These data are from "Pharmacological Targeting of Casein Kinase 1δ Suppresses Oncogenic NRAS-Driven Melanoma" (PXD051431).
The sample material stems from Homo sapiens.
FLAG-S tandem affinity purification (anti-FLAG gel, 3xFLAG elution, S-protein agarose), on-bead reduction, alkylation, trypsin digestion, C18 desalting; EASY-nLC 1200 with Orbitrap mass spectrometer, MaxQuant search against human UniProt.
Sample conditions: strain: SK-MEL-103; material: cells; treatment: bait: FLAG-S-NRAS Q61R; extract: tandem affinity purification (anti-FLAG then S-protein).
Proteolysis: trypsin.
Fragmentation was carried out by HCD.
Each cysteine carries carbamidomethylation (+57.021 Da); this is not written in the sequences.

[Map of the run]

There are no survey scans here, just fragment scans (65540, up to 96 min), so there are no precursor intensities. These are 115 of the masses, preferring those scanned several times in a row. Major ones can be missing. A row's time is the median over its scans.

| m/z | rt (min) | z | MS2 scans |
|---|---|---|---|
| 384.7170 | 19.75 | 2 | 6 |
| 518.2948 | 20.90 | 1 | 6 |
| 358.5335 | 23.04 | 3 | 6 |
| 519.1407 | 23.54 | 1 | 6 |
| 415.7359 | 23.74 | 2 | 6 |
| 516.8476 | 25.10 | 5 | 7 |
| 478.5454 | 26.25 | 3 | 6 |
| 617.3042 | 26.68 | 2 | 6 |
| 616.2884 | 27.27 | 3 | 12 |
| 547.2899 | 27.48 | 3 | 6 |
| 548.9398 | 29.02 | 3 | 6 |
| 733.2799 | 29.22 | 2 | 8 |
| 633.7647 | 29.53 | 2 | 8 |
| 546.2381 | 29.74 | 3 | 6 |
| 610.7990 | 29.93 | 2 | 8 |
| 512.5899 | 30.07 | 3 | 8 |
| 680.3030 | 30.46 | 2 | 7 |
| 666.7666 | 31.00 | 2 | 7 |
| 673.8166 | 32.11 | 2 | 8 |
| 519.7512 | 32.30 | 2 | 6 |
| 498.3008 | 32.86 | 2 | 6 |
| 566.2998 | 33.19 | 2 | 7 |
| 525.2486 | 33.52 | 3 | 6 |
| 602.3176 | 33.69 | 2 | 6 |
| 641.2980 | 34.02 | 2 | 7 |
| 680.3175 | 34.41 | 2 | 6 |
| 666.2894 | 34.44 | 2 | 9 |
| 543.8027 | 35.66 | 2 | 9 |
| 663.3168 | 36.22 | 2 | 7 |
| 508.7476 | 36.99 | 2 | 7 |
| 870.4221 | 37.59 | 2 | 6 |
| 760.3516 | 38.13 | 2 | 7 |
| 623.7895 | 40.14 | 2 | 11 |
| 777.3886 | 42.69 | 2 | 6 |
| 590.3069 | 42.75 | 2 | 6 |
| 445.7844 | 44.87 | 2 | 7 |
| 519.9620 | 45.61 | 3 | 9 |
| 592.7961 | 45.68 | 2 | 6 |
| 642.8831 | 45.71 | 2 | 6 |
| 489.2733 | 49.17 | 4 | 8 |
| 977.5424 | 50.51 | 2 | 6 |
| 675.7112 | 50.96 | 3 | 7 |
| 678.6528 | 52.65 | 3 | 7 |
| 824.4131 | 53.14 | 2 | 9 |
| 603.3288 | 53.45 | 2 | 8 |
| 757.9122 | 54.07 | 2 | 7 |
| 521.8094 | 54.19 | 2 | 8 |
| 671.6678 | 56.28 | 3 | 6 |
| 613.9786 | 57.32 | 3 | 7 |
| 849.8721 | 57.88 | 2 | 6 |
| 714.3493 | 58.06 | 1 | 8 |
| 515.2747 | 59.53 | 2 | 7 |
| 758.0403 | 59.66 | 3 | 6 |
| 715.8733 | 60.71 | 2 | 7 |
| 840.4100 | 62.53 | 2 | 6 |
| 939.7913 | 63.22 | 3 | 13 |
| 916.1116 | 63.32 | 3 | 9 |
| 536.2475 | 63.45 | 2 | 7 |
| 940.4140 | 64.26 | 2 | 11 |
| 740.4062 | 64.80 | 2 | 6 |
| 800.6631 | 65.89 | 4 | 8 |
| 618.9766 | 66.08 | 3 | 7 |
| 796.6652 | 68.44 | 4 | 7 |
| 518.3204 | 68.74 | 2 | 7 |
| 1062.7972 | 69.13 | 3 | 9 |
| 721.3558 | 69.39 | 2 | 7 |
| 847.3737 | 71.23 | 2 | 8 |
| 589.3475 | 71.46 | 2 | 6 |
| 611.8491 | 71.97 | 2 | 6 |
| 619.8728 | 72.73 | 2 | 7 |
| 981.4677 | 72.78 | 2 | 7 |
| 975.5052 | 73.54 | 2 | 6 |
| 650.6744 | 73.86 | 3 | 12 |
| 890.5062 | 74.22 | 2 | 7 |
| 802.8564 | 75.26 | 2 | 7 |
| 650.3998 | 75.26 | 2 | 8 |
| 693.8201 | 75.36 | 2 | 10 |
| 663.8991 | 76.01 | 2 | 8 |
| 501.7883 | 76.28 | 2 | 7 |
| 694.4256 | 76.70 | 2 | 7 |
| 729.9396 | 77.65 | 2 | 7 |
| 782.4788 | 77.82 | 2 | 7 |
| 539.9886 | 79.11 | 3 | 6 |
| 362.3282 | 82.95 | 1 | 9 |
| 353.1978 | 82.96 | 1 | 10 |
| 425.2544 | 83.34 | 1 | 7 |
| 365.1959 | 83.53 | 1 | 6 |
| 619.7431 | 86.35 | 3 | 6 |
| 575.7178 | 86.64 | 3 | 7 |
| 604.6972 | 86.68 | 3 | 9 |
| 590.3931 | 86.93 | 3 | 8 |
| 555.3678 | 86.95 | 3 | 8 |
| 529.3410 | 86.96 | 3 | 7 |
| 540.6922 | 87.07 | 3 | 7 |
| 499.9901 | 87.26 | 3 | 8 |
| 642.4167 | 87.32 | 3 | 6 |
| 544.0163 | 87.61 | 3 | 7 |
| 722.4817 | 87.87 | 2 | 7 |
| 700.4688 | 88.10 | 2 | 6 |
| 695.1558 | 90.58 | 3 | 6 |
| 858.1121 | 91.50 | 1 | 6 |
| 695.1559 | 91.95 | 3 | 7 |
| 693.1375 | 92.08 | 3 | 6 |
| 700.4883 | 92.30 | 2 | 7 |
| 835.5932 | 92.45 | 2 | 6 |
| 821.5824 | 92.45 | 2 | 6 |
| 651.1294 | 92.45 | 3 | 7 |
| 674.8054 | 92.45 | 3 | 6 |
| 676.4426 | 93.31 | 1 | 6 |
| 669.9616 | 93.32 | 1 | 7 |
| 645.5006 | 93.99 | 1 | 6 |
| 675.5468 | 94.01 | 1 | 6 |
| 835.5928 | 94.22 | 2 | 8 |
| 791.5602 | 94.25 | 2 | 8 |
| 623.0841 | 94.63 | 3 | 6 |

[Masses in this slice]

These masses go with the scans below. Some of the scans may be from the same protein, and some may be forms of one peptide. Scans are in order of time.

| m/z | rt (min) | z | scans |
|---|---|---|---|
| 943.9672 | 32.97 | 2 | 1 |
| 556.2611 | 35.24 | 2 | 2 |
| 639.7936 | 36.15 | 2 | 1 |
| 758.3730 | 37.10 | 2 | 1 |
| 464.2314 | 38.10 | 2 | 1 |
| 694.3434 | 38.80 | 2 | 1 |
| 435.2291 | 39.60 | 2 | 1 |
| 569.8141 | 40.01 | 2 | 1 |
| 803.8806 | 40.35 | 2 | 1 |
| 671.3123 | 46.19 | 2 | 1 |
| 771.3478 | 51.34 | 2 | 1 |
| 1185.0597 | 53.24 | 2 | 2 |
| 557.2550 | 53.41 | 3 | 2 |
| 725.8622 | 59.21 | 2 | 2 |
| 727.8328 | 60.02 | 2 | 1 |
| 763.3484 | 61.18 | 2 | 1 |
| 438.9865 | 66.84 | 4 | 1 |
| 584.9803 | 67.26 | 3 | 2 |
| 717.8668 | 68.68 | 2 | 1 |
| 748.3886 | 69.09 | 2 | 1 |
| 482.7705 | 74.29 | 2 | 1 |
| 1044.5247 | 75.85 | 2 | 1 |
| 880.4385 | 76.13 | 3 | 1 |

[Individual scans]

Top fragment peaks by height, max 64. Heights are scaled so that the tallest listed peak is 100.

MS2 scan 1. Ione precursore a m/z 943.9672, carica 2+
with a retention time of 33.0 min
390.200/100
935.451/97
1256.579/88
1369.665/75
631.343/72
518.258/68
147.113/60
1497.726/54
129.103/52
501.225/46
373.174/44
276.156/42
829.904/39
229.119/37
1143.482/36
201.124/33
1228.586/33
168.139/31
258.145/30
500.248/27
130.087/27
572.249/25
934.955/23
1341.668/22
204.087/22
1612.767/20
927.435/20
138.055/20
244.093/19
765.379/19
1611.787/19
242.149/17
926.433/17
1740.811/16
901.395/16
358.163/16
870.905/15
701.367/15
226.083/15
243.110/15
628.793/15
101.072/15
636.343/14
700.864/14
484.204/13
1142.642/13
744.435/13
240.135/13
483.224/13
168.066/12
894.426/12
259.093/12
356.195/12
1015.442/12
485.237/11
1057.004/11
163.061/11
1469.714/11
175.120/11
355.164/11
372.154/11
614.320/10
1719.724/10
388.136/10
Matched peaks:
| m/z | ion |
|---|---|
| 147.11 | y1 +K |
| 276.16 | y2 +E |
| 390.20 | y3 +N |
| 518.26 | y4 +Q |
| 631.34 | y5 +L |
| 744.44 | y6 +I |
| 1142.64 | y9 +RNQ |
| 636.34 | y10 2+ +E |
| 700.86 | y11 2+ +E |
| 765.38 | y12 2+ +E |
| 829.90 | y13 2+ +E |
| 894.43 | y14 2+ +E |
| 229.12 | b2 +VE |
| 358.16 | b3 +E |
| 901.40 | b7 |
| 1015.44 | b8 +N |
| 572.25 | b9 2+ +Q |
| 1256.58 | b10 +I |
| 628.79 | b10 2+ |
| 1369.67 | b11 +L |
| 1497.73 | b12 +Q |
| 1740.81 | b14 +NE |
| 870.91 | b14 2+ |
| 129.10 | y1-H2O |
| 130.09 | y1-NH3 |
| 258.15 | y2-H2O |
| 373.17 | y3-NH3 |
| 500.25 | y4-H2O |
| 614.32 | y5-NH3 |
| 201.12 | a2 |
| 1228.59 | a10 |
| 1341.67 | a11 |
| 934.96 | parent-H2O 2+ |
| 935.45 | parent-NH3 2+ |
| 226.08 | internal NE-H2O |
| 242.15 | internal QI |
| 243.11 | internal NQ |
| 244.09 | internal NE |
| 259.09 | internal EE |
| 356.20 | internal NQI |
| 372.15 | internal QNE |
| 388.14 | internal EEE |
| 485.24 | internal LQNE |
| 101.07 | Imm-Q |
| 701.37 | y11 2+ 13C |
ID: VEEEEERNQILQNEK (99%)
Protein: Myosin-10 (MYH10, P35580)

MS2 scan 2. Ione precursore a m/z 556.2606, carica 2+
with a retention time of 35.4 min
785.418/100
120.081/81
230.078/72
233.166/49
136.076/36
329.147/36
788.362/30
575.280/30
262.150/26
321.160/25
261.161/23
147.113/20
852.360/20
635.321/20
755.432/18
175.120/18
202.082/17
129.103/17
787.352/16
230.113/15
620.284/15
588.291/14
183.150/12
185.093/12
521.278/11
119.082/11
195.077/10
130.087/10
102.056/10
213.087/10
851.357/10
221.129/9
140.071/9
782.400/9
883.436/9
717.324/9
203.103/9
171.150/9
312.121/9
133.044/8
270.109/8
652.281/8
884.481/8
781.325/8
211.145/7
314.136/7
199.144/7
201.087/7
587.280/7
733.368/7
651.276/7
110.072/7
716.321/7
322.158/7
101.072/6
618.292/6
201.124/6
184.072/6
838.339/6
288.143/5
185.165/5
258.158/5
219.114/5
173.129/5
Matched peaks:
| m/z | ion |
|---|---|
| 175.12 | y1 +R |
| 322.16 | y2 +M[Oxidation] |
| 651.28 | y5 +AEE |
| 851.36 | y7 +AE |
| 261.16 | b2 +LF |
| 258.16 | y2-CH4SO |
| 587.28 | y5-CH4SO |
| 716.32 | y6-CH4SO |
| 233.17 | a2 |
| 102.06 | Imm-E |
| 120.08 | Imm-F |
ID: LFAEAEEM[Oxidation]R (40%)
Protein: Myosin-10 (MYH10, P35580), if the peptide is right

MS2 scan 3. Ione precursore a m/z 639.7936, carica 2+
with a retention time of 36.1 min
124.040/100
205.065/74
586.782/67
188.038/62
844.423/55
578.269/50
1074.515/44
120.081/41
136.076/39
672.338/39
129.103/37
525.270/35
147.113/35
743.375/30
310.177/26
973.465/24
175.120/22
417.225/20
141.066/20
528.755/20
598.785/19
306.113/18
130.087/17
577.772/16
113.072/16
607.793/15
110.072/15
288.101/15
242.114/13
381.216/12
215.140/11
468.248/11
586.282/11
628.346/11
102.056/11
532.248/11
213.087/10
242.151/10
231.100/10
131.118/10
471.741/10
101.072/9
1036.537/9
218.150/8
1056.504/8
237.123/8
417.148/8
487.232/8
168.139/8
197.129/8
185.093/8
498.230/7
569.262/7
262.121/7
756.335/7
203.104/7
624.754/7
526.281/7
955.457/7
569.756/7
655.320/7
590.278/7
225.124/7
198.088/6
Matched peaks:
| m/z | ion |
|---|---|
| 147.11 | y1 +K |
| 310.18 | y2 +Y |
| 381.22 | y3 +A |
| 468.25 | y4 +S |
| 525.27 | y5 +G |
| 672.34 | y6 +F |
| 743.38 | y7 +A |
| 844.42 | y8 +T |
| 973.47 | y9 +E |
| 487.23 | y9 2+ |
| 1074.52 | y10 +T |
| 205.07 | b2 +GM[Oxidation] |
| 306.11 | b3 +T |
| 129.10 | y1-H2O |
| 130.09 | y1-NH3 |
| 955.46 | y9-H2O |
| 1056.50 | y10-H2O |
| 528.76 | y10-H2O 2+ |
| 141.07 | b2-CH4SO |
| 242.11 | b3-CH4SO |
| 288.10 | b3-H2O |
| 417.15 | b4-H2O |
| 607.79 | parent-CH4SO 2+ |
| 203.10 | internal TE-CO |
| 213.09 | internal TE-H2O |
| 231.10 | internal TE |
| 102.06 | Imm-E |
| 120.08 | Imm-F |
| 136.08 | Imm-Y |
ID: GM[Oxidation]TETAFGSAYK (99%)
Protein: Myosin-10 (MYH10, P35580)

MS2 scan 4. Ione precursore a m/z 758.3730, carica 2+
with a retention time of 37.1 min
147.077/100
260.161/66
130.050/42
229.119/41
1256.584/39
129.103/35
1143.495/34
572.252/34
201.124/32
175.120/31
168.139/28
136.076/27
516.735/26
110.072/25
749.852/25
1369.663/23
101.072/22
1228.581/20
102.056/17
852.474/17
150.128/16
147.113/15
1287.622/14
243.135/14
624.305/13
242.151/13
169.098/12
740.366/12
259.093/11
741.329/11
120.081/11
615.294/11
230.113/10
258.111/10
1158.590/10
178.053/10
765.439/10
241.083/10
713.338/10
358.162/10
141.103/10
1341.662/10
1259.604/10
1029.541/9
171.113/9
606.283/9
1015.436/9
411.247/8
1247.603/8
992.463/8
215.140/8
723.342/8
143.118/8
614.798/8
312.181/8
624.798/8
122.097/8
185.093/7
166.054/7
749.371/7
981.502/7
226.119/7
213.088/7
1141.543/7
Compared with scan 1, this peptide measures about 371.19 Da lighter. Recurring here: scan 1's b2, b3, b8, b9 2+, b10 and b11. Shifted by that mass: that scan's y5 to 260.16 (y2 here).
Matched peaks:
| m/z | ion |
|---|---|
| 147.08 | y1 +Q |
| 260.16 | y2 +L |
| 1029.54 | y8 |
| 1287.62 | y10 +EE |
| 229.12 | b2 +VE |
| 358.16 | b3 +E |
| 1015.44 | b8 |
| 1143.50 | b9 +Q |
| 572.25 | b9 2+ |
| 1256.58 | b10 +I |
| 1369.66 | b11 +L |
| 130.05 | y1-NH3 |
| 242.15 | y2-H2O |
| 243.14 | y2-NH3 |
| 1141.54 | y9-NH3 |
| 201.12 | a2 |
| 1228.58 | a10 |
| 1341.66 | a11 |
| 749.37 | parent-H2O 2+ |
| 749.85 | parent-NH3 2+ |
| 241.08 | internal EE-H2O |
| 259.09 | internal EE |
| 101.07 | Imm-Q |
| 102.06 | Imm-E |
ID: VEEEEERNQILQ (99%)
Protein: Myosin-10 (MYH10, P35580)

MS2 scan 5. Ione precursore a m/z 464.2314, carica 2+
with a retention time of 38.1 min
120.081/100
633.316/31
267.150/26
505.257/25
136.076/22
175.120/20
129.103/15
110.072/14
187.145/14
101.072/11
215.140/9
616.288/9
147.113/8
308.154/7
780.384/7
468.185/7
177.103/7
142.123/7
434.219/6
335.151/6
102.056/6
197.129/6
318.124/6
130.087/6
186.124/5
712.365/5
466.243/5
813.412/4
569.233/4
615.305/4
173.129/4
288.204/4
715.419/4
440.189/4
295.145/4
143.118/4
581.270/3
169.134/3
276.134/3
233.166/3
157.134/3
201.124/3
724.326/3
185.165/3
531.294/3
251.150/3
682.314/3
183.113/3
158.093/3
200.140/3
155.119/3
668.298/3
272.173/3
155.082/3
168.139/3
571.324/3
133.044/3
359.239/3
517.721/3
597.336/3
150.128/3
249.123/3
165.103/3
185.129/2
Matched peaks:
| m/z | ion |
|---|---|
| 175.12 | y1 +R |
| 335.15 | y2 +C |
| 434.22 | y3 +V |
| 505.26 | y4 +A |
| 633.32 | y5 +Q |
| 780.38 | y6 +F |
| 295.15 | b2 +FF |
| 158.09 | y1-NH3 |
| 318.12 | y2-NH3 |
| 616.29 | y5-NH3 |
| 267.15 | a2 |
| 276.13 | internal FQ |
| 101.07 | Imm-Q |
| 120.08 | Imm-F |
| 133.04 | Imm-C(cam) |
ID: FFQAVCR (99%)
Protein: Myosin-10 (MYH10, P35580)

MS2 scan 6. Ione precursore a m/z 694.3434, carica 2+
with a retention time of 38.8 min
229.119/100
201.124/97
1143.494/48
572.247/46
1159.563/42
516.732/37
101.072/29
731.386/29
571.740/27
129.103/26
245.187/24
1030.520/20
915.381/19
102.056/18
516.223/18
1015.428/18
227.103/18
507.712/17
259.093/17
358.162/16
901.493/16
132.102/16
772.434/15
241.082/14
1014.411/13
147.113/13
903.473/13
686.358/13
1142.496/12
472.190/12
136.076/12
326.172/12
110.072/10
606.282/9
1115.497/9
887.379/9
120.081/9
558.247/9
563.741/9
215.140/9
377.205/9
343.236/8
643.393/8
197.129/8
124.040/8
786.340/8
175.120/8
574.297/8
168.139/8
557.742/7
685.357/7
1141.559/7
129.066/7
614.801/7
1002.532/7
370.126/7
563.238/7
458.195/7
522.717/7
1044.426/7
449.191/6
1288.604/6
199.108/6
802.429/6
Against scan 4, this peptide measures about 128.06 Da lighter. Recurring here: scan 4's b2, b3, b8, b9 and b9 2+. Moved by the same mass: that scan's y2 to 132.10 (y1 here), y10 to 1159.56 (y9 here).
Matched peaks:
| m/z | ion |
|---|---|
| 132.10 | y1 +L |
| 245.19 | y2 +I |
| 643.39 | y5 +RNQ |
| 772.43 | y6 +E |
| 1030.52 | y8 +EE |
| 1159.56 | y9 +E |
| 1288.60 | y10 +E |
| 229.12 | b2 +VE |
| 358.16 | b3 +E |
| 1015.43 | b8 |
| 1143.49 | b9 +Q |
| 572.25 | b9 2+ |
| 1141.56 | y9-H2O |
| 563.74 | b9-NH3 2+ |
| 201.12 | a2 |
| 1115.50 | a9 |
| 241.08 | internal EE-H2O |
| 259.09 | internal EE |
| 101.07 | Imm-Q |
| 102.06 | Imm-E |
ID: VEEEEERNQIL (99%)
Protein: Myosin-10 (MYH10, P35580)

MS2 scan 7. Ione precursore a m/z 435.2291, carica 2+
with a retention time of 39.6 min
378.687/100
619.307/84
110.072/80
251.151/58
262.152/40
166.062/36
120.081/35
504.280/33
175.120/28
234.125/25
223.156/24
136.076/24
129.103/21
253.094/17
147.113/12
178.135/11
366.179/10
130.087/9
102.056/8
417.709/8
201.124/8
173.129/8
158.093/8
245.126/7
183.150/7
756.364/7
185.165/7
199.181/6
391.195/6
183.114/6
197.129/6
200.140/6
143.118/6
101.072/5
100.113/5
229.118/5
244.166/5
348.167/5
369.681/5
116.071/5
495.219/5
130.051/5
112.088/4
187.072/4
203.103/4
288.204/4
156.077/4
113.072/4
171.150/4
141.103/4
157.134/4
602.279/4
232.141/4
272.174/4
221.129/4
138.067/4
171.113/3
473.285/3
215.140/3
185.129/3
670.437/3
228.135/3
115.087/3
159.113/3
Matched peaks:
| m/z | ion |
|---|---|
| 175.12 | y1 +R |
| 262.15 | y2 +S |
| 391.20 | y3 +E |
| 504.28 | y4 +L |
| 619.31 | y5 +D |
| 756.36 | y6 +H |
| 378.69 | y6 2+ |
| 251.15 | b2 +LH |
| 366.18 | b3 +D |
| 158.09 | y1-NH3 |
| 245.13 | y2-NH3 |
| 602.28 | y5-NH3 |
| 369.68 | y6-H2O 2+ |
| 223.16 | a2 |
| 201.12 | internal DL-CO |
| 229.12 | internal DL |
| 253.09 | internal HD |
| 495.22 | internal HDLE |
| 102.06 | Imm-E |
| 110.07 | Imm-H |
| 112.09 | Imm-R-NH3 |
ID: LHDLESR (99%)
Protein: Myosin-10 (MYH10, P35580)

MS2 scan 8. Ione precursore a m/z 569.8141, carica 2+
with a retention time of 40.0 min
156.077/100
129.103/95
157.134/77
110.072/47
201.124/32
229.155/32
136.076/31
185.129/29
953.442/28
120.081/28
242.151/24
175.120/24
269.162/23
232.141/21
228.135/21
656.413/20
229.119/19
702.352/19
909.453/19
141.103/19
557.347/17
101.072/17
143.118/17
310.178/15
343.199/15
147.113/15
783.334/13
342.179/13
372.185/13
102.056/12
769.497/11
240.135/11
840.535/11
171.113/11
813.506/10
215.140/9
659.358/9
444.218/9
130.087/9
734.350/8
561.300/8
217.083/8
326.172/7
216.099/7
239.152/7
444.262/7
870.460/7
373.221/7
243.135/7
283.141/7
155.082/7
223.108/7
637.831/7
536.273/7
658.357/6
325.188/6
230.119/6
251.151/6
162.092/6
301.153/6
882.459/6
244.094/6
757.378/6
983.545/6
Matched peaks:
| m/z | ion |
|---|---|
| 156.08 | y1 +H |
| 269.16 | y2 +L |
| 882.46 | y7 |
| 757.38 | b6 |
| 870.46 | b7 +I |
| 983.55 | b8 +L |
| 251.15 | y2-H2O |
| 239.15 | b2-H2O |
| 240.14 | b2-NH3 |
| 561.30 | parent-NH3 2+ |
| 101.07 | Imm-Q |
| 102.06 | Imm-E |
| 110.07 | Imm-H |
ID: KQELEEILH (98%)
Protein: Myosin-10 (MYH10, P35580) (or a close relative)

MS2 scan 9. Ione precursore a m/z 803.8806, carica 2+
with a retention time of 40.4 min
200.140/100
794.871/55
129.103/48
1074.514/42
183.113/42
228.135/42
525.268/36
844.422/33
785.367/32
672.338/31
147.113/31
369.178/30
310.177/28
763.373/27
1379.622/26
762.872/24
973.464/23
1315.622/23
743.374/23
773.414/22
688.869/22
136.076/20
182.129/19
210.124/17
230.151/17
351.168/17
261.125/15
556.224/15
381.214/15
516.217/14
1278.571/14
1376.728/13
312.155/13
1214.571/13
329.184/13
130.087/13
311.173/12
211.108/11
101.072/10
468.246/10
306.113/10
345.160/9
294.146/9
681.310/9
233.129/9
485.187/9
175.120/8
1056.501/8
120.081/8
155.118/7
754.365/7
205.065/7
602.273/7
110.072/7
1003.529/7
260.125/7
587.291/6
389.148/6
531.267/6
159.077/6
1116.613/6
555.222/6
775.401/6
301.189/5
Compared with scan 3, this peptide measures about 328.17 Da heavier. Shared peaks include that scan's y3, y4, y5, y6, y7, y8, y9 and y10.
Matched peaks:
| m/z | ion |
|---|---|
| 147.11 | y1 +K |
| 310.18 | y2 +Y |
| 381.21 | y3 +A |
| 468.25 | y4 +S |
| 525.27 | y5 +G |
| 672.34 | y6 +F |
| 743.37 | y7 +A |
| 844.42 | y8 +T |
| 973.46 | y9 +E |
| 1074.51 | y10 +T |
| 1278.57 | y12 +GM[Oxidation] |
| 1379.62 | y13 +T |
| 228.14 | b2 +QV |
| 329.18 | b3 +T |
| 129.10 | y1-H2O |
| 130.09 | y1-NH3 |
| 1056.50 | y10-H2O |
| 602.27 | y11-H2O 2+ |
| 1214.57 | y12-CH4SO |
| 1315.62 | y13-CH4SO |
| 681.31 | y13-H2O 2+ |
| 210.12 | b2-H2O |
| 211.11 | b2-NH3 |
| 311.17 | b3-H2O |
| 312.16 | b3-NH3 |
| 369.18 | b4-NH3 |
| 516.22 | b5-NH3 |
| 101.07 | a1 |
| 200.14 | a2 |
| 301.19 | a3 |
| 794.87 | parent-H2O 2+ |
| 159.08 | internal TG |
| 205.07 | internal GM[Oxidation] |
| 306.11 | internal TGM[Oxidation] |
| 120.08 | Imm-F |
| 136.08 | Imm-Y |
ID: QVTGM[Oxidation]TETAFGSAYK (99%)
Protein: Myosin-10 (MYH10, P35580)

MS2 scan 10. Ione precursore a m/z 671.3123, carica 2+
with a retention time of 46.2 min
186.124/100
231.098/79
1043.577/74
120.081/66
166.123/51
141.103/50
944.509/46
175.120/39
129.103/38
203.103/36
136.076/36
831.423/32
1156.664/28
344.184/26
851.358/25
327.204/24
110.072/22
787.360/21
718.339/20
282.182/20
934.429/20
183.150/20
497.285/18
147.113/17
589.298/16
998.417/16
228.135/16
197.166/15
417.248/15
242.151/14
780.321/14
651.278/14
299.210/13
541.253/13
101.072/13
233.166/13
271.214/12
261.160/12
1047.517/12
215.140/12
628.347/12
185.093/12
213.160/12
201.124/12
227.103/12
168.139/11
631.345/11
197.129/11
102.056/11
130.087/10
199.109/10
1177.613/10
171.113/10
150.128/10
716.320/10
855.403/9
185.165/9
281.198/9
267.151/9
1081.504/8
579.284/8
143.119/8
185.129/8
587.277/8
Matched peaks:
| m/z | ion |
|---|---|
| 175.12 | y1 +R |
| 651.28 | y5 |
| 780.32 | y6 +E |
| 851.36 | y7 +A |
| 998.42 | y8 +F |
| 231.10 | b2 +TE |
| 344.18 | b3 +L |
| 587.28 | y5-CH4SO |
| 716.32 | y6-CH4SO |
| 787.36 | y7-CH4SO |
| 934.43 | y8-CH4SO |
| 1047.52 | y9-CH4SO |
| 203.10 | a2 |
| 102.06 | Imm-E |
| 120.08 | Imm-F |
ID: TELFAEAEEM[Oxidation]R (90%)
Protein: Myosin-10 (MYH10, P35580)

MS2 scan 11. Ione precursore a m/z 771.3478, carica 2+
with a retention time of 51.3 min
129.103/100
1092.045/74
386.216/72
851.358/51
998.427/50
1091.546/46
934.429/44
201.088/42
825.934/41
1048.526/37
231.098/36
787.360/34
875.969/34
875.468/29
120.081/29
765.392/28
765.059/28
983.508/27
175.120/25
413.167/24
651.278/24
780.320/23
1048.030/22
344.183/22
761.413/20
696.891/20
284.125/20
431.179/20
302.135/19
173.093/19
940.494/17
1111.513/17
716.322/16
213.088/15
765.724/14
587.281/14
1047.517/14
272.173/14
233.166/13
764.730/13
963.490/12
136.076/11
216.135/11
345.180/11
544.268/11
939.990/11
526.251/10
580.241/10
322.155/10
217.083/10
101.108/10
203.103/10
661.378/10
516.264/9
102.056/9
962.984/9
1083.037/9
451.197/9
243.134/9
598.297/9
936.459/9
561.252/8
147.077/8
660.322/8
Relative to scan 10, the neutral mass is about 200.07 Da heavier. Shared peaks include scan 10's y1, y5, y6, y7 and y8. Moved by the same mass: scan 10's b2 to 431.18 (b4 here).
Matched peaks:
| m/z | ion |
|---|---|
| 175.12 | y1 +R |
| 322.16 | y2 +M[Oxidation] |
| 451.20 | y3 +E |
| 580.24 | y4 +E |
| 651.28 | y5 +A |
| 780.32 | y6 +E |
| 851.36 | y7 +A |
| 998.43 | y8 +F |
| 1111.51 | y9 +L |
| 201.09 | b2 +AE |
| 302.14 | b3 +T |
| 431.18 | b4 +E |
| 544.27 | b5 +L |
| 587.28 | y5-CH4SO |
| 716.32 | y6-CH4SO |
| 787.36 | y7-CH4SO |
| 934.43 | y8-CH4SO |
| 1047.52 | y9-CH4SO |
| 284.13 | b3-H2O |
| 413.17 | b4-H2O |
| 526.25 | b5-H2O |
| 173.09 | a2 |
| 516.26 | a5 |
| 344.18 | internal TEL |
| 102.06 | Imm-E |
| 120.08 | Imm-F |
ID: AETELFAEAEEM[Oxidation]R (99%)
Protein: Myosin-10 (MYH10, P35580)

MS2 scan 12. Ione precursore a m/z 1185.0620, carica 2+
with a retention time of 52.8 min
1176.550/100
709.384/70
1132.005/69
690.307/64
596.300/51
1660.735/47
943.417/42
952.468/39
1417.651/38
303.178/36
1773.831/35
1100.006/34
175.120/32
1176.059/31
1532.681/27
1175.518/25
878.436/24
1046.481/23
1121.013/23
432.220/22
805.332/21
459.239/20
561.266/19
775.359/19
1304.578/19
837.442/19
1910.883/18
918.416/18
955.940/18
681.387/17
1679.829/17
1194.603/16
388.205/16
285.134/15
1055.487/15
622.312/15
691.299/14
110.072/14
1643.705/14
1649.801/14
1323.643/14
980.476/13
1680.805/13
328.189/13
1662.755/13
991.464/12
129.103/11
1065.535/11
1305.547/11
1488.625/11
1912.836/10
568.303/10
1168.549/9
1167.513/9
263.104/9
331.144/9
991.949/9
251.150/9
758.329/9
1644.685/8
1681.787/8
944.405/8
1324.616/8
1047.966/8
Matched peaks:
| m/z | ion |
|---|---|
| 175.12 | y1 +R |
| 303.18 | y3 +GA |
| 432.22 | y4 +E |
| 561.27 | y5 +E |
| 690.31 | y6 +E |
| 805.33 | y7 +D |
| 918.42 | y8 +L |
| 1046.48 | y9 +Q |
| 1175.52 | y10 +E |
| 1304.58 | y11 +E |
| 1417.65 | y12 +L |
| 1532.68 | y13 +D |
| 1660.74 | y14 +Q |
| 1773.83 | y15 +I |
| 1910.88 | y16 +H |
| 955.94 | y16 2+ |
| 991.46 | y17 2+ +A |
| 1055.49 | y18 2+ +Q |
| 1121.01 | y19 2+ +M |
| 388.21 | b3 +KMQ |
| 459.24 | b4 +A |
| 596.30 | b5 +H |
| 709.38 | b6 +I |
| 837.44 | b7 +Q |
| 952.47 | b8 +D |
| 1194.60 | b10 +LE |
| 1323.64 | b11 +E |
| 1679.83 | b14 +QLD |
| 758.33 | y13-NH3 2+ |
| 1643.71 | y14-NH3 |
| 568.30 | a5 |
| 681.39 | a6 |
| 1176.06 | parent-H2O 2+ |
| 1176.55 | parent-NH3 2+ |
| 251.15 | internal HI |
| 331.14 | internal MQA |
| 110.07 | Imm-H |
ID: KMQAHIQDLEEQLDEEEGAR (99%)
Protein: Myosin-10 (MYH10, P35580)

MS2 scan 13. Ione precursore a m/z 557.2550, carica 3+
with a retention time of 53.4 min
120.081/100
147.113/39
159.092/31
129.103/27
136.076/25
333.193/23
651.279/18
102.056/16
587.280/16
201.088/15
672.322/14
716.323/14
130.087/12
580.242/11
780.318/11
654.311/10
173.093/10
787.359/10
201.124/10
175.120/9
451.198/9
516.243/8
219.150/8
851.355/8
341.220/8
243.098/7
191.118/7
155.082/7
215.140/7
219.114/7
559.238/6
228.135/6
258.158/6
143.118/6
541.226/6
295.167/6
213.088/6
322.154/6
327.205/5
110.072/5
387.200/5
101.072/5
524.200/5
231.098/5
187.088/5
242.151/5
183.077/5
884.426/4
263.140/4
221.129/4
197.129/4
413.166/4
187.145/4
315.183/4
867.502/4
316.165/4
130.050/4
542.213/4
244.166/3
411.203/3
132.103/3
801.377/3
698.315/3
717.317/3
Relative to scan 11, the neutral mass is about 128.06 Da heavier. The peaks in common include scan 11's y1, y2, y3, y4, y5, y6 and y7. Shifted by that mass: that scan's b4 to 559.24 (b5 here), b5 to 672.32 (b6 here).
Matched peaks:
| m/z | ion |
|---|---|
| 175.12 | y1 +R |
| 322.15 | y2 +M[Oxidation] |
| 451.20 | y3 +E |
| 580.24 | y4 +E |
| 651.28 | y5 +A |
| 780.32 | y6 +E |
| 851.36 | y7 +A |
| 559.24 | b5 |
| 672.32 | b6 +L |
| 258.16 | y2-CH4SO |
| 387.20 | y3-CH4SO |
| 516.24 | y4-CH4SO |
| 587.28 | y5-CH4SO |
| 716.32 | y6-CH4SO |
| 787.36 | y7-CH4SO |
| 183.08 | b2-NH3 |
| 413.17 | b4-NH3 |
| 541.23 | b5-H2O |
| 542.21 | b5-NH3 |
| 654.31 | b6-H2O |
| 801.38 | b7-H2O |
| 101.07 | a1 |
| 102.06 | Imm-E |
| 120.08 | Imm-F |
ID: QAETELFAEAEEM[Oxidation]R (99%)
Protein: Myosin-10 (MYH10, P35580)

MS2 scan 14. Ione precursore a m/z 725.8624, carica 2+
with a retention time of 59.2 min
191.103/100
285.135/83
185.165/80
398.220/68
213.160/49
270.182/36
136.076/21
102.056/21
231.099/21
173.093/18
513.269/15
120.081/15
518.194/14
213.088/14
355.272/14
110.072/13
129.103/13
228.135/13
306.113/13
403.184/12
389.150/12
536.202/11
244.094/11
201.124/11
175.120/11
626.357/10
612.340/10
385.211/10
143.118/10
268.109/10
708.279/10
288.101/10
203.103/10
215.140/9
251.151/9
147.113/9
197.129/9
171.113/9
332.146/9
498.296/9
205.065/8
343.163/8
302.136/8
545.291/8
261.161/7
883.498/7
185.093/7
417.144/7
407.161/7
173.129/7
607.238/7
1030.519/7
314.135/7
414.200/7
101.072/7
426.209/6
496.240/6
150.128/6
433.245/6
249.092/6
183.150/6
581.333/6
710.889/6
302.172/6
Matched peaks:
| m/z | ion |
|---|---|
| 191.10 | y2 +TA |
| 213.16 | b2 +IV |
| 270.18 | b3 +G |
| 498.30 | b5 +LD |
| 626.36 | b6 +Q |
| 883.50 | b9 +VTG |
| 1030.52 | b10 +M[Oxidation] |
| 173.09 | y2-H2O |
| 302.14 | y3-H2O |
| 403.18 | y4-H2O |
| 607.24 | y6-H2O |
| 708.28 | y7-H2O |
| 185.17 | a2 |
| 288.10 | internal TGM[Oxidation]-H2O |
| 306.11 | internal TGM[Oxidation] |
| 314.14 | internal TET-H2O |
| 332.15 | internal TET |
| 343.16 | internal DQV |
| 385.21 | internal VGLD |
| 407.16 | internal TGM[Oxidation]T |
| 414.20 | internal GLDQ |
| 101.07 | Imm-Q |
| 102.06 | Imm-E |
ID: IVGLDQVTGM[Oxidation]TETA (99%)
Protein: Myosin-10 (MYH10, P35580)

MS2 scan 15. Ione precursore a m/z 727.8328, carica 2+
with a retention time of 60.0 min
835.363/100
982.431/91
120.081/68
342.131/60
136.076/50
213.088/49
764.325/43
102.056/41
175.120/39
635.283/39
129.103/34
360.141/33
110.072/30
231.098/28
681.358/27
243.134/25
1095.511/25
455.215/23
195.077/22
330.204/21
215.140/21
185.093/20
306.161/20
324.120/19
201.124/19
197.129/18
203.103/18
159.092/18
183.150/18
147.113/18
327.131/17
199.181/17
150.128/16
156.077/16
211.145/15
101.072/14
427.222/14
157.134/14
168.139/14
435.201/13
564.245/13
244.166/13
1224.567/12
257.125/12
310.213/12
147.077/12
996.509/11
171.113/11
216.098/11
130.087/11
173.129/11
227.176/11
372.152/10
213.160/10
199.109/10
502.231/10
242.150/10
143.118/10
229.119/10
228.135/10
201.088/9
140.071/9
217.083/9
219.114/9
Relative to scan 11, the neutral mass is about 87.03 Da lighter. Shared peaks include that scan's y1. Shifted by that mass: scan 11's y5 to 564.25 (y4 here), y7 to 764.33 (y6 here).
Matched peaks:
| m/z | ion |
|---|---|
| 175.12 | y1 +R |
| 306.16 | y2 +M |
| 435.20 | y3 +E |
| 564.25 | y4 +E |
| 635.28 | y5 +A |
| 764.33 | y6 +E |
| 835.36 | y7 +A |
| 982.43 | y8 +F |
| 1095.51 | y9 +L |
| 1224.57 | y10 +E |
| 231.10 | b2 +ET |
| 360.14 | b3 +E |
| 213.09 | b2-H2O |
| 342.13 | b3-H2O |
| 455.22 | b4-H2O |
| 102.06 | a1 |
| 203.10 | a2 |
| 201.09 | internal AE |
| 215.14 | internal EL-CO |
| 219.11 | internal FA |
| 243.13 | internal EL |
| 120.08 | Imm-F |
ID: ETELFAEAEEMR (99%)
Protein: Myosin-10 (MYH10, P35580)

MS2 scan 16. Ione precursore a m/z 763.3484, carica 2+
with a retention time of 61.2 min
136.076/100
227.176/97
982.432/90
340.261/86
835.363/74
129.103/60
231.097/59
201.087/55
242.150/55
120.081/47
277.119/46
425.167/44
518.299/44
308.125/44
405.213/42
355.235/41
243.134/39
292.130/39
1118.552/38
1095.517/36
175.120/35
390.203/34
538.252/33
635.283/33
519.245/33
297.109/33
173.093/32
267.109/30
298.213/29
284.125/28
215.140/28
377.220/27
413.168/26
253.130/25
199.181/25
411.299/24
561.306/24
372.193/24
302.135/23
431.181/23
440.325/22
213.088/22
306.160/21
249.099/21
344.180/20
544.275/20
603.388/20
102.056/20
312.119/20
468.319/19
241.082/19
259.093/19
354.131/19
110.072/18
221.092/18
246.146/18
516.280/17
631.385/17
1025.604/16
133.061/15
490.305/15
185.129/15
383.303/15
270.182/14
Relative to scan 11, this peptide measures about 16.00 Da lighter. Shared peaks include scan 11's b2, b3, b4 and y1. Moved by the same mass: scan 11's y2 to 306.16, y5 to 635.28, y7 to 835.36, y8 to 982.43, y9 to 1095.52.
Matched peaks:
| m/z | ion |
|---|---|
| 175.12 | y1 +R |
| 306.16 | y2 +M |
| 635.28 | y5 +AEE |
| 835.36 | y7 +AE |
| 982.43 | y8 +F |
| 1095.52 | y9 +L |
| 201.09 | b2 +AE |
| 302.14 | b3 +T |
| 431.18 | b4 +E |
| 284.13 | b3-H2O |
| 413.17 | b4-H2O |
| 173.09 | a2 |
| 344.18 | internal TEL |
| 372.19 | internal ELF-H2O |
| 390.20 | internal ELF |
| 102.06 | Imm-E |
| 120.08 | Imm-F |
ID: AETELFAEAEEMR (99%)
Protein: Myosin-10 (MYH10, P35580)

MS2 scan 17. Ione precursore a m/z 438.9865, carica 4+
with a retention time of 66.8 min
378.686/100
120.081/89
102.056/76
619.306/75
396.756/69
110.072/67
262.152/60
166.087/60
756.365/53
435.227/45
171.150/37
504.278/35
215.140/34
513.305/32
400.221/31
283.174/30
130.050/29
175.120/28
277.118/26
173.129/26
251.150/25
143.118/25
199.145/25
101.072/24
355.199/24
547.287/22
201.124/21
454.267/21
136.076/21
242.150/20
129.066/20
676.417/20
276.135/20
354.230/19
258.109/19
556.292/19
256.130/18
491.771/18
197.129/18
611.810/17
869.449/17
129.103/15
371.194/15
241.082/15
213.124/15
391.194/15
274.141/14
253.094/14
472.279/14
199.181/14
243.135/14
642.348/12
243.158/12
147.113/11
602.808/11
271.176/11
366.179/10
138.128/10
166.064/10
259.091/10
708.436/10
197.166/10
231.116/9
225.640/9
Against scan 7, the neutral mass is about 883.47 Da heavier. The peaks in common include that scan's y1, y2, y3, y4, y5, y6 and y6 2+.
Matched peaks:
| m/z | ion |
|---|---|
| 175.12 | y1 +R |
| 262.15 | y2 +S |
| 391.19 | y3 +E |
| 504.28 | y4 +L |
| 619.31 | y5 +D |
| 756.37 | y6 +H |
| 378.69 | y6 2+ |
| 869.45 | y7 +L |
| 435.23 | y7 2+ |
| 491.77 | y8 2+ +I |
| 556.29 | y9 2+ +E |
| 371.19 | y9 3+ |
| 271.18 | b2 +K[Methyl]Q |
| 400.22 | b3 +E |
| 513.31 | b4 +L |
| 642.35 | b5 +E |
| 547.29 | y9-H2O 2+ |
| 611.81 | y10-H2O 2+ |
| 366.18 | internal LHD |
| 101.07 | Imm-Q |
| 102.06 | Imm-E |
| 110.07 | Imm-H |
ID: K[Methyl]QELEEILHDLESR (75%); else KQE[Methyl]LEEILHDLESR (10%)
Too few site-determining ions to place the modification firmly.
Protein: Myosin-10 (MYH10, P35580)

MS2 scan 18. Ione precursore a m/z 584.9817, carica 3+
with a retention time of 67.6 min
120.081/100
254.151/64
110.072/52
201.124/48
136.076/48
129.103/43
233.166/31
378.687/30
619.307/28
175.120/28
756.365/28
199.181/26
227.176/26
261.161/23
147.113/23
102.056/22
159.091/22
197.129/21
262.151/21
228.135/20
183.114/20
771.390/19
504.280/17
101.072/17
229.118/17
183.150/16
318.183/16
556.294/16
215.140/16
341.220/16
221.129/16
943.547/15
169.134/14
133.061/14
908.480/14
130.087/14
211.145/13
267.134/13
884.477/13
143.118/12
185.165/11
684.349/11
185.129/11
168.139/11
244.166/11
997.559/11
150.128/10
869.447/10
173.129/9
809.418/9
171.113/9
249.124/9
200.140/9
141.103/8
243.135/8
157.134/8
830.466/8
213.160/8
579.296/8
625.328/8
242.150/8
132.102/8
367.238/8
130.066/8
Matched peaks:
| m/z | ion |
|---|---|
| 175.12 | y1 +R |
| 262.15 | y2 +S |
| 504.28 | y4 +LE |
| 619.31 | y5 +D |
| 756.37 | y6 +H |
| 378.69 | y6 2+ |
| 869.45 | y7 +L |
| 556.29 | y9 2+ +EI |
| 771.39 | b6 |
| 884.48 | b7 +I |
| 997.56 | b8 +L |
| 625.33 | b10 2+ +HD |
| 254.15 | b2-NH3 |
| 579.30 | parent-NH3 3+ |
| 101.07 | Imm-Q |
| 102.06 | Imm-E |
| 110.07 | Imm-H |
ID: K[Methyl]QELEEILHDLESR (50%); else KQELE[Methyl]EILHDLESR (15%); else KQE[Methyl]LEEILHDLESR (15%)
Too few site-determining ions to place the modification firmly.
Protein: Myosin-10 (MYH10, P35580), if the peptide is right

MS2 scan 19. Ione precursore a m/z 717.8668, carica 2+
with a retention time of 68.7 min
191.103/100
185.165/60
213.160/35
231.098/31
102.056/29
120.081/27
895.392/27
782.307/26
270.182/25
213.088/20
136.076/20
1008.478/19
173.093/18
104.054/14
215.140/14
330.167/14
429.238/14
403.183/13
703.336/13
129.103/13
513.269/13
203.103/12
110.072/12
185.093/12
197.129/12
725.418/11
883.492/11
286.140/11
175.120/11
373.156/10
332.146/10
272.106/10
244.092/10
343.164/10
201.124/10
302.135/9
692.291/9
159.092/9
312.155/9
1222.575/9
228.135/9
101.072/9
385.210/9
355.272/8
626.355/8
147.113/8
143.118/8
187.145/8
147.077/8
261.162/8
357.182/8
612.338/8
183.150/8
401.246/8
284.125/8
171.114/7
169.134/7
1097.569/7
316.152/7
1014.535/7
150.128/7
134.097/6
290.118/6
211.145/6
Against scan 14, this peptide measures about 15.99 Da lighter. Shared peaks include scan 14's b2, b3, b6, b9 and y2. Shifted by that mass: scan 14's b10 to 1014.54.
Matched peaks:
| m/z | ion |
|---|---|
| 191.10 | y2 +TA |
| 1222.58 | y12 |
| 213.16 | b2 +IV |
| 270.18 | b3 +G |
| 626.36 | b6 +LDQ |
| 725.42 | b7 +V |
| 883.49 | b9 +TG |
| 1014.54 | b10 +M |
| 173.09 | y2-H2O |
| 302.14 | y3-H2O |
| 403.18 | y4-H2O |
| 692.29 | y7-H2O |
| 1097.57 | b11-H2O |
| 185.17 | a2 |
| 272.11 | internal TGM-H2O |
| 286.14 | internal GLD |
| 290.12 | internal TGM |
| 332.15 | internal TET |
| 343.16 | internal DQV |
| 385.21 | internal VGLD |
| 101.07 | Imm-Q |
| 102.06 | Imm-E |
| 104.05 | Imm-M |
ID: IVGLDQVTGMTETA (99%)
Protein: Myosin-10 (MYH10, P35580)

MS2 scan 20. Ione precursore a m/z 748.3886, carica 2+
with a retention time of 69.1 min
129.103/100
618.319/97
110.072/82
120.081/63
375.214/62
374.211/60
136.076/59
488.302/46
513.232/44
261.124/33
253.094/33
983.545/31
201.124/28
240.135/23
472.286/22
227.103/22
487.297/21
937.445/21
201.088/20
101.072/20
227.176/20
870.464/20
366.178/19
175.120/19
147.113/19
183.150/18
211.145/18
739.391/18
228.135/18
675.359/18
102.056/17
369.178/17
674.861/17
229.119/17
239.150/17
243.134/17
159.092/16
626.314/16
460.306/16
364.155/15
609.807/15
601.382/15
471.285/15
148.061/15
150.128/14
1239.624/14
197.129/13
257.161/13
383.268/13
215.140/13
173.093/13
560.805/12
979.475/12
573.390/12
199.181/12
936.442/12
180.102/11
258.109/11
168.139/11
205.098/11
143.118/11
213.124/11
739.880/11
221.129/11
Against scan 8, the neutral mass is about 357.15 Da heavier. Shared peaks include scan 8's b7 and b8. Moved by the same mass: scan 8's y1 to 513.23 (y4 here), y2 to 626.31 (y5 here), y7 to 1239.62 (y10 here).
Matched peaks:
| m/z | ion |
|---|---|
| 148.06 | y1 +E |
| 513.23 | y4 +HDL |
| 626.31 | y5 +L |
| 1239.62 | y10 |
| 257.16 | b2 +KQ |
| 870.46 | b7 |
| 983.55 | b8 +L |
| 560.81 | b9 2+ +H |
| 618.32 | b10 2+ +D |
| 674.86 | b11 2+ +L |
| 243.13 | y2-H2O |
| 979.48 | y8-H2O |
| 239.15 | b2-H2O |
| 240.14 | b2-NH3 |
| 369.18 | b3-NH3 |
| 609.81 | b10-NH3 2+ |
| 739.88 | parent-NH3 2+ |
| 366.18 | internal LHD |
| 101.07 | Imm-Q |
| 102.06 | Imm-E |
| 110.07 | Imm-H |
| 675.36 | b11 2+ 13C |
ID: KQELEEILHDLE (99%)
Protein: Myosin-10 (MYH10, P35580)

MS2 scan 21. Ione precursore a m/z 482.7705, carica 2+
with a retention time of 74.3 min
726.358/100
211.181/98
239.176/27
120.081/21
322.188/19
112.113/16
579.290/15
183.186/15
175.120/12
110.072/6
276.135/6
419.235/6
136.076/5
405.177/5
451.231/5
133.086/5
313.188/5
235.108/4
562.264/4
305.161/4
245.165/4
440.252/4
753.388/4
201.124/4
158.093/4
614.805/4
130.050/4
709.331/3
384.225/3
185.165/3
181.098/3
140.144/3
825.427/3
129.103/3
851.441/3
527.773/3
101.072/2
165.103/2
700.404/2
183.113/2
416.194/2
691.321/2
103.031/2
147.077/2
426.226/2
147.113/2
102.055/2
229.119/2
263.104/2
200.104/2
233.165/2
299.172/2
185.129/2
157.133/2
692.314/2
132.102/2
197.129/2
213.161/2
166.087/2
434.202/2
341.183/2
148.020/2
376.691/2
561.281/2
Matched peaks:
| m/z | ion |
|---|---|
| 175.12 | y1 +R |
| 322.19 | y2 +F |
| 451.23 | y3 +E |
| 579.29 | y4 +Q |
| 726.36 | y5 +F |
| 825.43 | y6 +V |
| 239.18 | b2 +[Delta:H(2)C(2)]-IV |
| 158.09 | y1-NH3 |
| 305.16 | y2-NH3 |
| 434.20 | y3-NH3 |
| 561.28 | y4-H2O |
| 562.26 | y4-NH3 |
| 709.33 | y5-NH3 |
| 112.11 | a1 |
| 211.18 | a2 |
| 276.14 | internal FQ |
| 405.18 | internal FQE |
| 101.07 | Imm-Q |
| 102.06 | Imm-E |
| 120.08 | Imm-F |
ID: [Delta:H(2)C(2)]-IVFQEFR (80%)
Protein: Myosin-10 (MYH10, P35580) (or a close relative), if the peptide is right

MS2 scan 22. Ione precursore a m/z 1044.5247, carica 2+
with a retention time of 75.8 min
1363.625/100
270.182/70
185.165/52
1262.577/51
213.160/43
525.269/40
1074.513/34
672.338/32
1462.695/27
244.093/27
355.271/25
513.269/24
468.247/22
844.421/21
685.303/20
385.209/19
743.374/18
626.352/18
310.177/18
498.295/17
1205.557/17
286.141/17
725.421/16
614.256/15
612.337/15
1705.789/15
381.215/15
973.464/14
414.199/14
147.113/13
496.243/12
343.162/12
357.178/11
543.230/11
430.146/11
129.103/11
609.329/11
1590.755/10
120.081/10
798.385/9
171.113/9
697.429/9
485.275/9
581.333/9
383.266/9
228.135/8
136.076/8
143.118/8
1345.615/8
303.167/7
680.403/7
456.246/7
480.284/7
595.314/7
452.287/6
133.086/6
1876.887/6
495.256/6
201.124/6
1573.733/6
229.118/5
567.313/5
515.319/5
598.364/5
Relative to scan 19, this peptide measures about 653.32 Da heavier. Recurring here: that scan's b2, b3, b6 and b7. Shifted by that mass: scan 19's y2 to 844.42 (y8 here).
Matched peaks:
| m/z | ion |
|---|---|
| 147.11 | y1 +K |
| 310.18 | y2 +Y |
| 381.22 | y3 +A |
| 468.25 | y4 +S |
| 525.27 | y5 +G |
| 672.34 | y6 +F |
| 743.37 | y7 +A |
| 844.42 | y8 +T |
| 973.46 | y9 +E |
| 1074.51 | y10 +T |
| 1205.56 | y11 +M |
| 1262.58 | y12 +G |
| 1363.63 | y13 +T |
| 1462.70 | y14 +V |
| 1590.76 | y15 +Q |
| 1705.79 | y16 +D |
| 213.16 | b2 +IV |
| 270.18 | b3 +G |
| 383.27 | b4 +L |
| 498.30 | b5 +D |
| 626.35 | b6 +Q |
| 725.42 | b7 +V |
| 129.10 | y1-H2O |
| 1345.62 | y13-H2O |
| 1573.73 | y15-NH3 |
| 480.28 | b5-H2O |
| 609.33 | b6-NH3 |
| 185.17 | a2 |
| 355.27 | a4 |
| 697.43 | a7 |
| 143.12 | internal GL-CO |
| 171.11 | internal GL |
| 201.12 | internal VT |
| 228.14 | internal QV |
| 229.12 | internal LD |
| 244.09 | internal DQ |
| 286.14 | internal GLD |
| 343.16 | internal DQV |
| 357.18 | internal LDQ |
| 385.21 | internal VGLD |
| 414.20 | internal GLDQ |
| 456.25 | internal LDQV |
| 120.08 | Imm-F |
| 136.08 | Imm-Y |
ID: IVGLDQVTGMTETAFGSAYK (99%)
Protein: Myosin-10 (MYH10, P35580)

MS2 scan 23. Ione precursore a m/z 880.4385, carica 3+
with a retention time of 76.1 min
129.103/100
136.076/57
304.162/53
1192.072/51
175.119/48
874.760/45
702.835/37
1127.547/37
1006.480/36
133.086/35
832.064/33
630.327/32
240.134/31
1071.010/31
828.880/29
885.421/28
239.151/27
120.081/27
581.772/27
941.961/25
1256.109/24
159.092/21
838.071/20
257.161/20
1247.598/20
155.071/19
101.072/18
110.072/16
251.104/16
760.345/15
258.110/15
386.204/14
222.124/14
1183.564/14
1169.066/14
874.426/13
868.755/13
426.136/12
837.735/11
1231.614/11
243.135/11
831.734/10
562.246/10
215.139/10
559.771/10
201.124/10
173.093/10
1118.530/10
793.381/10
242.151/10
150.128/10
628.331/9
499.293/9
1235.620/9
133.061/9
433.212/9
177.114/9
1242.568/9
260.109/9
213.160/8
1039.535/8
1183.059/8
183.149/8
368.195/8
Matched peaks:
| m/z | ion |
|---|---|
| 175.12 | y1 +R |
| 304.16 | y2 +E |
| 433.21 | y3 +E |
| 562.25 | y4 +E |
| 581.77 | y9 2+ |
| 702.84 | y11 2+ +LE |
| 760.35 | y12 2+ +D |
| 828.88 | y13 2+ +H |
| 885.42 | y14 2+ +L |
| 941.96 | y15 2+ +I |
| 1006.48 | y16 2+ +E |
| 1071.01 | y17 2+ +E |
| 1127.55 | y18 2+ +L |
| 1192.07 | y19 2+ +E |
| 1256.11 | y20 2+ +Q |
| 837.74 | y20 3+ |
| 257.16 | b2 +KQ |
| 386.20 | b3 +E |
| 499.29 | b4 +L |
| 628.33 | b5 +E |
| 1235.62 | b10 |
| 1039.54 | b17 2+ |
| 1118.53 | y18-H2O 2+ |
| 1183.06 | y19-H2O 2+ |
| 1183.56 | y19-NH3 2+ |
| 1247.60 | y20-NH3 2+ |
| 239.15 | b2-H2O |
| 240.13 | b2-NH3 |
| 368.20 | b3-H2O |
| 874.43 | parent-H2O 3+ |
| 874.76 | parent-NH3 3+ |
| 215.14 | internal EL-CO |
| 243.14 | internal EL |
| 258.11 | internal QE |
| 101.07 | Imm-Q |
| 110.07 | Imm-H |
| 838.07 | y20 3+ 13C |
ID: KQELEEILHDLESRVEEEEER (99%)
Protein: Myosin-10 (MYH10, P35580)

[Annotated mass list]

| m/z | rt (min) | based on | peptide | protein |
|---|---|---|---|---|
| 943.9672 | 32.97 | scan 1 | VEEEEERNQILQNEK | MYH10 |
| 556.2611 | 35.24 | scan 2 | LFAEAEEM[Oxidation]R (only a guess) | MYH10, if the peptide is right |
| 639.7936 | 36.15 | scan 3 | GM[Oxidation]TETAFGSAYK | MYH10 |
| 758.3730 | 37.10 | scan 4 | VEEEEERNQILQ | MYH10 |
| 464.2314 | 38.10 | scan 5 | FFQAVCR | MYH10 |
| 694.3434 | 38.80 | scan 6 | VEEEEERNQIL | MYH10 |
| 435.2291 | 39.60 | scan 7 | LHDLESR | MYH10 |
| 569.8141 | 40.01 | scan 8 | KQELEEILH | MYH10 (or a close relative) |
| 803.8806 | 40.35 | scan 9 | QVTGM[Oxidation]TETAFGSAYK | MYH10 |
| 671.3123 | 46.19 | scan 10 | TELFAEAEEM[Oxidation]R | MYH10 |
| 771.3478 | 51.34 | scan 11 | AETELFAEAEEM[Oxidation]R | MYH10 |
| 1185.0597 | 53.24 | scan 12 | KMQAHIQDLEEQLDEEEGAR | MYH10 |
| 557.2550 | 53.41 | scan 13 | QAETELFAEAEEM[Oxidation]R | MYH10 |
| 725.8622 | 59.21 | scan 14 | IVGLDQVTGM[Oxidation]TETA | MYH10 |
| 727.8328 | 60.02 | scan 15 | ETELFAEAEEMR | MYH10 |
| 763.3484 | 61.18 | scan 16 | AETELFAEAEEMR | MYH10 |
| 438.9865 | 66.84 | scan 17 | K[Methyl]QELEEILHDLESR (site uncertain) | MYH10 |
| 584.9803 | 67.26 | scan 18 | K[Methyl]QELEEILHDLESR (only a guess) | MYH10, if the peptide is right |
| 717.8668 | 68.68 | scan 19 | IVGLDQVTGMTETA | MYH10 |
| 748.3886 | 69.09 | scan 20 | KQELEEILHDLE | MYH10 |
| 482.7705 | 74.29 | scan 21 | [Delta:H(2)C(2)]-IVFQEFR (uncertain) | MYH10 (or a close relative), if the peptide is right |
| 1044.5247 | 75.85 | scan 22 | IVGLDQVTGMTETAFGSAYK | MYH10 |
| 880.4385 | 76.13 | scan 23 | KQELEEILHDLESRVEEEEER | MYH10 |

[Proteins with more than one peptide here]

- Scans 1, 3, 4, 5, 6, 7, 8, 9, 10, 11, 12, 13, 14, 15, 16, 17, 19, 20, 22 and 23: 18 peptides of Myosin-10 (MYH10, P35580). These scans cover residues 625-644, 792-798, 897-910, 917-945 and 947-966 of its 1976 residues. 1 of the peptides could also come from a close relative. Scans 2, 18 and 21 may belong here too.